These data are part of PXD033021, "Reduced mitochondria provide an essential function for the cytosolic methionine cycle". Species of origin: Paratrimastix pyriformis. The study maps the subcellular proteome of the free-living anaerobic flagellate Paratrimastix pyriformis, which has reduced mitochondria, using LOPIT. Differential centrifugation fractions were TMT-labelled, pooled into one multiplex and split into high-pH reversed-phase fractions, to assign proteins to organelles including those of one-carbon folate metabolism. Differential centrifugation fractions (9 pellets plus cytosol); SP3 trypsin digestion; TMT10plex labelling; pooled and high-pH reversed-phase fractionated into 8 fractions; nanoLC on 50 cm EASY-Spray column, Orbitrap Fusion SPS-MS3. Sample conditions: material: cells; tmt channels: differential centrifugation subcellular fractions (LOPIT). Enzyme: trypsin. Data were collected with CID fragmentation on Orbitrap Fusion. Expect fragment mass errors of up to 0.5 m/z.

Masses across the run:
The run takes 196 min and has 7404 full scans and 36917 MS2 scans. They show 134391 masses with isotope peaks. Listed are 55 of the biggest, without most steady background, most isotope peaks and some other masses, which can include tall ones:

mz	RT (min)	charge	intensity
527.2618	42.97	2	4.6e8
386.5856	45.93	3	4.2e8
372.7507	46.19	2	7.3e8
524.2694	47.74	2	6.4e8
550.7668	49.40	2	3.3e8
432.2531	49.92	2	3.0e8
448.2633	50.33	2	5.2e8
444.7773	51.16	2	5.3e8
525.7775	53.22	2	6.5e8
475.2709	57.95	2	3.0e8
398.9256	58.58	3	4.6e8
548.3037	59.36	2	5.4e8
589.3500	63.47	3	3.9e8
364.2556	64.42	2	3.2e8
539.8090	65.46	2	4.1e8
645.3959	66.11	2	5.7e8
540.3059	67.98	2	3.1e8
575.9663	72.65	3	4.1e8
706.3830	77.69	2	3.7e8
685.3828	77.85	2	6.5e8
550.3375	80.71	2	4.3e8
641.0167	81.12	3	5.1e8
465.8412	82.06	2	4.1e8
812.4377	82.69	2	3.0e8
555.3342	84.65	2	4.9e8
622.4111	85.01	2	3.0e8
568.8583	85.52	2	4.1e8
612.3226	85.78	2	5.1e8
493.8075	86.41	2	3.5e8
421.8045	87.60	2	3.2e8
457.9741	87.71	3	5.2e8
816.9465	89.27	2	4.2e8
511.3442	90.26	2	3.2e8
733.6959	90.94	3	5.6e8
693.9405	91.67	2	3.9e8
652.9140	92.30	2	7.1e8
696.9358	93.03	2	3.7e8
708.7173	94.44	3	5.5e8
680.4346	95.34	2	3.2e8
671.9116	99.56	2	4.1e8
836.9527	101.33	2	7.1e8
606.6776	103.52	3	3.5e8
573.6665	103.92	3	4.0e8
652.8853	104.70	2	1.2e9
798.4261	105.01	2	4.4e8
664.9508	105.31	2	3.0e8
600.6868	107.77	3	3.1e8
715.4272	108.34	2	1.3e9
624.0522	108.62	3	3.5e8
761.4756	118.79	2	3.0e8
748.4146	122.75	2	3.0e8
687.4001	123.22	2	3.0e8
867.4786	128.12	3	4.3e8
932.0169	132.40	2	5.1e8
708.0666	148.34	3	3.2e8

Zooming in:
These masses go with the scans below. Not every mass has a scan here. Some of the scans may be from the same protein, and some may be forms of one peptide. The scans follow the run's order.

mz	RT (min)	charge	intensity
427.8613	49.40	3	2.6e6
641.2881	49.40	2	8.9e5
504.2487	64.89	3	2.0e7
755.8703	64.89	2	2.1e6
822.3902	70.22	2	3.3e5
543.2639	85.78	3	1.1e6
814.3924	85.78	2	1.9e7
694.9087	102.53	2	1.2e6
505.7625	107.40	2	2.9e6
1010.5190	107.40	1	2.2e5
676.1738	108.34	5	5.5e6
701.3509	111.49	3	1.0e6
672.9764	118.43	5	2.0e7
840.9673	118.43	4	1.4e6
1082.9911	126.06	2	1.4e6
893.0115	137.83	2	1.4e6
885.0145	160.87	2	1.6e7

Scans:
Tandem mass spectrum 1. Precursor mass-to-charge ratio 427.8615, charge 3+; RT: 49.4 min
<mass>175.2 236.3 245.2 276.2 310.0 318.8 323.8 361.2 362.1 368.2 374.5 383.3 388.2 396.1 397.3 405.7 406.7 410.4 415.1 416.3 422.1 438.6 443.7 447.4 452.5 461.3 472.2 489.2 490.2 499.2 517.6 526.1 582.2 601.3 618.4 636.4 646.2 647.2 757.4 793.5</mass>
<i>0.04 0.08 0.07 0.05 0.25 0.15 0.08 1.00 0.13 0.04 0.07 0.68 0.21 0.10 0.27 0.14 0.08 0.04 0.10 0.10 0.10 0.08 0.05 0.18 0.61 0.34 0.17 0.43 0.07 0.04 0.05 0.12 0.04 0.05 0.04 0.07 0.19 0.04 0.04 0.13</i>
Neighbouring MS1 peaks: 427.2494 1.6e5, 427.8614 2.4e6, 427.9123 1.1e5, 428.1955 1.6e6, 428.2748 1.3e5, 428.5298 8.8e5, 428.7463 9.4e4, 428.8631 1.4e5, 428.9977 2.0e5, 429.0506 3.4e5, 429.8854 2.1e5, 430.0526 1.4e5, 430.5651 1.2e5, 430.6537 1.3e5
Peptide: TEHMFFQGER
Estimated confidence: almost certain
Labelled peaks:
175.2  y1
361.2  y3
489.2  y4
245.2  y4²⁺
636.4  y5
318.8  y5²⁺
526.1  y8²⁺
368.2  b3
499.2  b4
646.2  b5
323.8  b5²⁺
793.5  b6
397.3  b6²⁺
461.3  b7²⁺
472.2  y4-NH3
383.3  y6-H2O²⁺
452.5  b7-H2O²⁺
388.2  b6-H2O²⁺ or y9-H2O³⁺
422.1  precursor-H2O³⁺
362.1  y3 M+1
490.2  y4 M+1
647.2  b5 M+1

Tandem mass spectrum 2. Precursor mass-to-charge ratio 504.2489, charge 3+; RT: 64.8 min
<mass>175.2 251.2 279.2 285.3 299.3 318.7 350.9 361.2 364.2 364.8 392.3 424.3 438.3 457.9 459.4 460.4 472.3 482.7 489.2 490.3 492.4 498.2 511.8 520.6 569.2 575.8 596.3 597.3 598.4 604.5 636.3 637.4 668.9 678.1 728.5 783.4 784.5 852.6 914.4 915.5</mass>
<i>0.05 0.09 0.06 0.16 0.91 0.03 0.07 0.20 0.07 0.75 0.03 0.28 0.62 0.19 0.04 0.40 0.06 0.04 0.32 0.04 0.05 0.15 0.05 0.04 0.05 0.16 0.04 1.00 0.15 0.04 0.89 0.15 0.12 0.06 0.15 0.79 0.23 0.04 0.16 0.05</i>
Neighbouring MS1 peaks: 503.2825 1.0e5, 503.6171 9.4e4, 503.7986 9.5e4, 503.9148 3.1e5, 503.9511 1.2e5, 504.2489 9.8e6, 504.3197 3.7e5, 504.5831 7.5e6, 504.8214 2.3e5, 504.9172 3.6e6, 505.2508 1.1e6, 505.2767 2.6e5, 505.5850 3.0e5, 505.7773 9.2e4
Compared with scan 1, the neutral mass is about 229.16 Da heavier. Recurring here: that scan's y1, y3, y4, y5 and y5²⁺. Shifted by that mass, divided by the ion's charge: that scan's b3 to 597.3, b4 to 728.5, b5²⁺ to 438.3, b6²⁺ to 511.8, b7²⁺ to 575.8.
Peptide: (tmt)-TEHMFFQGER
Estimated confidence: almost certain
Labelled peaks:
175.2  y1
361.2  y3
489.2  y4
636.3  y5
318.7  y5²⁺
783.4  y6
392.3  y6²⁺
914.4  y7
457.9  y7²⁺
460.4  b2
597.3  b3
299.3  b3²⁺
728.5  b4
364.8  b4²⁺
438.3  b5²⁺
511.8  b6²⁺
575.8  b7²⁺
604.5  b8²⁺
668.9  b9²⁺
472.3  y4-NH3
569.2  a3
498.2  precursor-H2O³⁺
490.3  y4 M+1
598.4  b3 M+1
637.4  y5 M+1
784.5  y6 M+1
915.5  y7 M+1

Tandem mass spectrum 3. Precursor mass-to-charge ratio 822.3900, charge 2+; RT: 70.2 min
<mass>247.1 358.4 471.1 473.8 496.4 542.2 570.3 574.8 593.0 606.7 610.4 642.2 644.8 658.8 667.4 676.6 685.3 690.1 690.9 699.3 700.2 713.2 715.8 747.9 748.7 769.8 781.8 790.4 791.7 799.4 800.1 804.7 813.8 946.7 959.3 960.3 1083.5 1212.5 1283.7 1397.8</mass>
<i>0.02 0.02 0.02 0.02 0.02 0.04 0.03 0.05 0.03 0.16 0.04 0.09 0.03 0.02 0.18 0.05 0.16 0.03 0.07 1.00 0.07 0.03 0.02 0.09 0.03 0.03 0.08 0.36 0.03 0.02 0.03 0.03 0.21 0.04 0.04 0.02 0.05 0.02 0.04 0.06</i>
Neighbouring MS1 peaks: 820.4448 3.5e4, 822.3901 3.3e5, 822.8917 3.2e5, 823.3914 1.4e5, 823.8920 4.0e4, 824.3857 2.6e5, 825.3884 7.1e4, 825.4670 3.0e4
Peptide: (tmt)-QLVDNM(ox)HEANPM
Estimated confidence: almost certain
Labelled peaks:
247.1  y2
959.3  y8
358.4  b1
570.3  b3
685.3  b4
799.4  b5
946.7  b6
1083.5  b7
1212.5  b8
606.7  b8²⁺
1283.7  b9
642.2  b9²⁺
1397.8  b10
699.3  b10²⁺
747.9  b11²⁺
667.4  b4-H2O
960.3  y8 M+1

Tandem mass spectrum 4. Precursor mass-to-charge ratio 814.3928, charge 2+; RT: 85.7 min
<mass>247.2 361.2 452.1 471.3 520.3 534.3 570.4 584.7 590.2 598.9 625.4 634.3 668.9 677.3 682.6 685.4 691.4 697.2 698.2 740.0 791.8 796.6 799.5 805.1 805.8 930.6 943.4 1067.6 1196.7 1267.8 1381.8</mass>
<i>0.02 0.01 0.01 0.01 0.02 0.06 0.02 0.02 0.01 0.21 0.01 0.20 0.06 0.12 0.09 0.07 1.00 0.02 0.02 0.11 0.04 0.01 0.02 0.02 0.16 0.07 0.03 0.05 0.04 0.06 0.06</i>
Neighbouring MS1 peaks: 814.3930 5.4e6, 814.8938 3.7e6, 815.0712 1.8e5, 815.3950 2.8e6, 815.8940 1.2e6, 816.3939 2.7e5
Against scan 3, the neutral mass is about 15.99 Da lighter. Shared peaks include that scan's b3, b4, b5 and y2. Shifted by that mass, divided by the ion's charge: that scan's b6 to 930.6, b7 to 1067.6, b8 to 1196.7, b8²⁺ to 598.9, b9 to 1267.8.
Peptide: (tmt)-QLVDNMHEANPM
Estimated confidence: almost certain
Labelled peaks:
247.2  y2
361.2  y3
698.2  y6
943.4  y8
471.3  b2
570.4  b3
685.4  b4
799.5  b5
930.6  b6
1067.6  b7
534.3  b7²⁺
1196.7  b8
598.9  b8²⁺
1267.8  b9
634.3  b9²⁺
1381.8  b10
691.4  b10²⁺
740.0  b11²⁺
682.6  b10-H2O²⁺

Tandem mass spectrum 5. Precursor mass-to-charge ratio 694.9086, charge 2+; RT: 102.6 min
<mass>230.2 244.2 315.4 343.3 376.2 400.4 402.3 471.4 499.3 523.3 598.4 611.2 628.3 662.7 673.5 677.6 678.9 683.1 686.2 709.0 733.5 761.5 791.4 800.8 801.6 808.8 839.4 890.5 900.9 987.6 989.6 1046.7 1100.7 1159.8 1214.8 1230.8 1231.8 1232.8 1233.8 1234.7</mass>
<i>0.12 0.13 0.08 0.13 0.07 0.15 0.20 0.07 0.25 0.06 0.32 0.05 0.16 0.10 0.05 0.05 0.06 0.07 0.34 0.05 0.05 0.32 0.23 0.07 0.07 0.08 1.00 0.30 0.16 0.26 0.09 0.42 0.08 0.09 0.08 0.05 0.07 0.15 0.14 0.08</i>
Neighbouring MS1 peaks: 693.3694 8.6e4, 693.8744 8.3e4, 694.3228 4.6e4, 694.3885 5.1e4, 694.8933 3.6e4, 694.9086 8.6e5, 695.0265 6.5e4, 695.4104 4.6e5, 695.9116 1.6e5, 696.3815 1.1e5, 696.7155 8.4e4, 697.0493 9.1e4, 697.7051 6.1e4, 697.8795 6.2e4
Peptide: (tmt)-LGVVYPEINR
Estimated confidence: almost certain
Labelled peaks:
402.3  y3
628.3  y5
791.4  y6
890.5  y7
989.6  y8
1046.7  y9
343.3  b1
400.4  b2
499.3  b3
598.4  b4
761.5  b5
987.6  b7
1100.7  b8
1214.8  b9
611.2  y5-NH3
315.4  a1
471.4  a3
733.5  a5
686.2  precursor-H2O²⁺

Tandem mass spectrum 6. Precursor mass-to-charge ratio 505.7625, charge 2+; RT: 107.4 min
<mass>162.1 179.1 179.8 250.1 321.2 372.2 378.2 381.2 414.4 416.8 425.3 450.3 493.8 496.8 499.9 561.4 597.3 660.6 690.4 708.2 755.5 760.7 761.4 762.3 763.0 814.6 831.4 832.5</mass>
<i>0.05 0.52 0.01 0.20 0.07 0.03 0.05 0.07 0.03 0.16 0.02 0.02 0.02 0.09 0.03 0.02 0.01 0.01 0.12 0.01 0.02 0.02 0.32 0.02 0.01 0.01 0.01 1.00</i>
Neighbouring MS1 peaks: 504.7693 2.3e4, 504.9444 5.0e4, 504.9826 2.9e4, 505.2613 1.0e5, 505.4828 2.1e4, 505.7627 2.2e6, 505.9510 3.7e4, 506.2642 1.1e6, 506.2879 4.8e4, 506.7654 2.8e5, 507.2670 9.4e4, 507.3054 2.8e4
Peptide: (tmt)-AIFEAAC(cam)
Estimated confidence: almost certain
Labelled peaks:
179.1  y1
250.1  y2
321.2  y3
450.3  y4
414.4  b2
561.4  b3
690.4  b4
761.4  b5
832.5  b6
162.1  y1-NH3
496.8  precursor-H2O²⁺
762.3  b5 M+1

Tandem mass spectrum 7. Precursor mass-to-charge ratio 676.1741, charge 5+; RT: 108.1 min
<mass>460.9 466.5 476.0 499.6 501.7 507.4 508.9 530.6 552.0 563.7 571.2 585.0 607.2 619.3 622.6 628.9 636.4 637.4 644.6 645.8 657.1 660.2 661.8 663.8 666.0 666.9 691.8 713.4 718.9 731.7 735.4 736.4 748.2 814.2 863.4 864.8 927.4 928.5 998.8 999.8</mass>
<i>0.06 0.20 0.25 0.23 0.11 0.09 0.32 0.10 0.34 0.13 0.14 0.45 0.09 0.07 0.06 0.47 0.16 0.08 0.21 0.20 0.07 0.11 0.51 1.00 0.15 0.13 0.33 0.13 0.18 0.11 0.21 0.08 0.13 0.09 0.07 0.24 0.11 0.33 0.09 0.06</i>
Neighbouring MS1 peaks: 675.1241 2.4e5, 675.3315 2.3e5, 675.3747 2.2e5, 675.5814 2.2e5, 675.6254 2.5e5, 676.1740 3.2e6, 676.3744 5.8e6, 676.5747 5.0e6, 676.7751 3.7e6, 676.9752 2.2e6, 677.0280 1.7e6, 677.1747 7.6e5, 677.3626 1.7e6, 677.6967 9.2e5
Peptide: (tmt)-AEK(tmt)PAANM(ox)HVEVMIPVLAHEVEMK(tmt)
Estimated confidence: highly likely
Alternative assignments: (tmt)-AEK(tmt)PAANMHVEVM(ox)IPVLAHEVEMK(tmt) - less likely
Same sequence; the site is what is uncertain.
Labelled peaks for the leading candidate:
507.4  y2
636.4  y3
735.4  y4
748.2  y11²⁺
863.4  y13²⁺
927.4  y14²⁺
571.2  b7²⁺
644.6  b8²⁺
585.0  b12³⁺
998.8  b14²⁺
731.7  b16³⁺
619.3  y3-NH3
637.4  y3 M+1
736.4  y4 M+1

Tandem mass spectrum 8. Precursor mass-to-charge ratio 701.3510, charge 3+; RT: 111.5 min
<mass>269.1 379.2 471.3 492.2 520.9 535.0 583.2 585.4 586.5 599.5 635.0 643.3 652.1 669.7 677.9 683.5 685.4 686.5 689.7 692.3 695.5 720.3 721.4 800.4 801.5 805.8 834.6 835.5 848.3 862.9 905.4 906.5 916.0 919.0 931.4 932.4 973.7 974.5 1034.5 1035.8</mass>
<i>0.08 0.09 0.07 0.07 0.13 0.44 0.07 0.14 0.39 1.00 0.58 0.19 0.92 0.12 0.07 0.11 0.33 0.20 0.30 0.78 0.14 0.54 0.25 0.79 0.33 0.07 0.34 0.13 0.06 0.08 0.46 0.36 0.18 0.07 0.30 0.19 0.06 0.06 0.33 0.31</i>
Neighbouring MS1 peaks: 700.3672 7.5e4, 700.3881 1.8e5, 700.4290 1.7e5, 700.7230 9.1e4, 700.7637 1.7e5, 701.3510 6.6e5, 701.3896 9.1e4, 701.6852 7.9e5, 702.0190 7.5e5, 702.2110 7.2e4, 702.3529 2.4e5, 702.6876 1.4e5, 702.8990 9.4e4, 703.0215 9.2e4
Peptide: (tmt)-QLVDN(deam)MHEANPMLGFR
Estimated confidence: highly likely
Alternative assignments: (tmt)-Q(deam)LVDNMHEANPMLGFR - less likely
Same sequence; the site is what is uncertain.
Labelled peaks for the leading candidate:
379.2  y3
492.2  y4
720.3  y6
834.6  y7
905.4  y8
1034.5  y9
586.5  y10²⁺
652.1  y11²⁺
471.3  b2
685.4  b4
800.4  b5
931.4  b6
535.0  b7²⁺
599.5  b8²⁺
635.0  b9²⁺
692.3  b10²⁺
805.8  b12²⁺
862.9  b13²⁺
643.3  y11-NH3²⁺ or y11-H2O²⁺
695.5  precursor-H2O³⁺
721.4  y6 M+1
801.5  b5 M+1
835.5  y7 M+1
932.4  b6 M+1

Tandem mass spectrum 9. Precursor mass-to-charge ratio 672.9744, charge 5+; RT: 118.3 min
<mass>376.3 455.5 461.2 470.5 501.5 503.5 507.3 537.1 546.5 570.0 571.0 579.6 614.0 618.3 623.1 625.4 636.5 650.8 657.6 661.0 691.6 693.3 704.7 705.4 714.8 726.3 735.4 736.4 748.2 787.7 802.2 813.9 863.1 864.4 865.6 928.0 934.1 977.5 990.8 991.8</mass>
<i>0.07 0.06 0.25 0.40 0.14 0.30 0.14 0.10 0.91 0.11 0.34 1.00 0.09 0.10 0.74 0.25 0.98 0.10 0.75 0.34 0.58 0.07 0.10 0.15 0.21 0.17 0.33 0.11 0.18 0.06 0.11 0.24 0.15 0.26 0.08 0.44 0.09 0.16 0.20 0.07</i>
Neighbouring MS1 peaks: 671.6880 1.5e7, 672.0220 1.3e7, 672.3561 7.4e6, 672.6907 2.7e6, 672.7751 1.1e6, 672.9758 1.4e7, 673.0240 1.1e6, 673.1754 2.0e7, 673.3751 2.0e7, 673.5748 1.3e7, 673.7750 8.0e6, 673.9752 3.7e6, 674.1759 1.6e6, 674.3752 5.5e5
Compared with scan 7, this peptide measures about 16.00 Da lighter. Shared peaks include scan 7's b7²⁺, y2, y4, y11²⁺ and y13²⁺. Moved by the same mass, divided by the ion's charge: that scan's b12³⁺ to 579.6, b14²⁺ to 990.8, b16³⁺ to 726.3.
Peptide: (tmt)-AEK(tmt)PAANMHVEVMIPVLAHEVEMK(tmt)
Estimated confidence: almost certain
Labelled peaks:
376.3  y1
507.3  y2
735.4  y4
864.4  y5
501.5  y6²⁺
748.2  y11²⁺
813.9  y12²⁺
863.1  y13²⁺
977.5  y15²⁺
571.0  b7²⁺
579.6  b12³⁺
934.1  b13²⁺
623.1  b13³⁺
990.8  b14²⁺
661.0  b14³⁺
693.3  b15³⁺
726.3  b16³⁺
618.3  y3-H2O
636.5  y3 or b8²⁺
691.6  y10²⁺ or y16-H2O³⁺
736.4  y4 M+1
865.6  y5 M+1

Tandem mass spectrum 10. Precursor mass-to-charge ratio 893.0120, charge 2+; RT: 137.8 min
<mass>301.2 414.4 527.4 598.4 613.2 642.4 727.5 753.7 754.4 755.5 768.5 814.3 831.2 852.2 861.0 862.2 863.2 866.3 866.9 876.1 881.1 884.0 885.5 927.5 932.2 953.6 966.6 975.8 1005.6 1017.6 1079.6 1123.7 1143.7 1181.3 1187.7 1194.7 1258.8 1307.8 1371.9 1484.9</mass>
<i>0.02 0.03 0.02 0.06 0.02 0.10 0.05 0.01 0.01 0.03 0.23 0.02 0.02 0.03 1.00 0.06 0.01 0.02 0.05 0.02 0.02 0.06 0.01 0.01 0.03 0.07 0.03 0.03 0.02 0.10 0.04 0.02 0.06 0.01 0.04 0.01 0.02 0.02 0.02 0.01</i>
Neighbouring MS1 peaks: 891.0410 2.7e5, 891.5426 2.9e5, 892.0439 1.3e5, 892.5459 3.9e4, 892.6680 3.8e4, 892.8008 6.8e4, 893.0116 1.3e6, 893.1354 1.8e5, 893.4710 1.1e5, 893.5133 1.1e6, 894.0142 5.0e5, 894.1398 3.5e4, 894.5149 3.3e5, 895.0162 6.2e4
Peptide: (tmt)-ALLDIM(ox)DGLPVNIR
Estimated confidence: about even
Alternative assignments: (tmt)-AILDIM(ox)DGLPVNIR - about even
Mass alone cannot separate the I and L versions.
Labelled peaks for the leading candidate:
598.4  y5
768.5  y7
1143.7  y10
1258.8  y11
414.4  b2
527.4  b3
642.4  b4
755.5  b5
1017.6  b7
1187.7  b9
727.5  a5
884.0  precursor-H2O²⁺

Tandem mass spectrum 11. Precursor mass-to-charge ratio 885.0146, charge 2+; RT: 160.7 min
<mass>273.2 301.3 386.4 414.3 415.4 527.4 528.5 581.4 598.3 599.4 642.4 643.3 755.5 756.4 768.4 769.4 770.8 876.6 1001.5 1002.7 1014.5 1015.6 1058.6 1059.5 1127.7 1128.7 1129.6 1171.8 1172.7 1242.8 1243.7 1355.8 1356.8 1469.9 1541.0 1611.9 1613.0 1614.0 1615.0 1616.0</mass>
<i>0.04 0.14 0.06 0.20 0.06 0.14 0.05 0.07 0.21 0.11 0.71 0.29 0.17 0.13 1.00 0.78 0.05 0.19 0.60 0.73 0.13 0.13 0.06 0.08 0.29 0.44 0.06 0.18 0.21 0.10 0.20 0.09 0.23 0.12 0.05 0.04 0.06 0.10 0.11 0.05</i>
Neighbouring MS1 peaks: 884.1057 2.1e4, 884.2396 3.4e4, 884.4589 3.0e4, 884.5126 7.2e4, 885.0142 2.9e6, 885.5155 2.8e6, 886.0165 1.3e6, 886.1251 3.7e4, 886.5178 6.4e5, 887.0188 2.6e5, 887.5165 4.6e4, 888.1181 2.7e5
Peptide: (tmt)-ALLDIMDGLPVNIR
Estimated confidence: about even
Alternative assignments: (tmt)-AILDIMDGLPVNIR - about even
Mass alone cannot separate the I and L versions.
Labelled peaks for the leading candidate:
598.3  y5
768.4  y7
1014.5  y9
1127.7  y10
1242.8  y11
1355.8  y12
301.3  b1
414.3  b2
527.4  b3
642.4  b4
755.5  b5
1001.5  b7
1058.6  b8
1171.8  b9
581.4  y5-NH3
273.2  a1
386.4  a2
415.4  b2 M+1
528.5  b3 M+1
599.4  y5 M+1
643.3  b4 M+1

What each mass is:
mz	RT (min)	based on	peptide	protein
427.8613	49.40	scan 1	TEHMFFQGER	PPDK
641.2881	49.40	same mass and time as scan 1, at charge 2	TEHMFFQGER	PPDK
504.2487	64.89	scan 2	(tmt)-TEHMFFQGER	PPDK
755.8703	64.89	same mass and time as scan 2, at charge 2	(tmt)-TEHMFFQGER	PPDK
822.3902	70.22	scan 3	(tmt)-QLVDNM(ox)HEANPM	PPDK
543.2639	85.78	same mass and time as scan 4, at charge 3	(tmt)-QLVDNMHEANPM	PPDK
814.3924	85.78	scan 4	(tmt)-QLVDNMHEANPM	PPDK
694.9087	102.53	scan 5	(tmt)-LGVVYPEINR	PPDK
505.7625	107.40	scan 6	(tmt)-AIFEAAC(cam)	PPDK
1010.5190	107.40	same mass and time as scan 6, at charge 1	(tmt)-AIFEAAC(cam)	PPDK
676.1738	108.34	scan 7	(tmt)-AEK(tmt)PAANM(ox)HVEVMIPVLAHEVEMK(tmt) (site uncertain)	PPDK
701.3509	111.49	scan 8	(tmt)-QLVDN(deam)MHEANPMLGFR (site uncertain)	PPDK
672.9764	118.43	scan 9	(tmt)-AEK(tmt)PAANMHVEVMIPVLAHEVEMK(tmt)	PPDK
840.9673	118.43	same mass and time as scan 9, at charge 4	(tmt)-AEK(tmt)PAANMHVEVMIPVLAHEVEMK(tmt)	PPDK
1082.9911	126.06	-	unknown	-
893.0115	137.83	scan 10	(tmt)-ALLDIM(ox)DGLPVNIR (I or L uncertain)	PPDK
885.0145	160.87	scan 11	(tmt)-ALLDIMDGLPVNIR (I or L uncertain)	PPDK

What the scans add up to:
- Scans 1, 2, 3, 4, 5, 6, 7, 8, 9, 10 and 11: 7 peptides of Pyruvate, phosphate dikinase (PPDK, A0SNX6). These scans cover residues 557-566, 599-612, 645-660, 664-673, 678-684 and 688-711 of its 878 residues.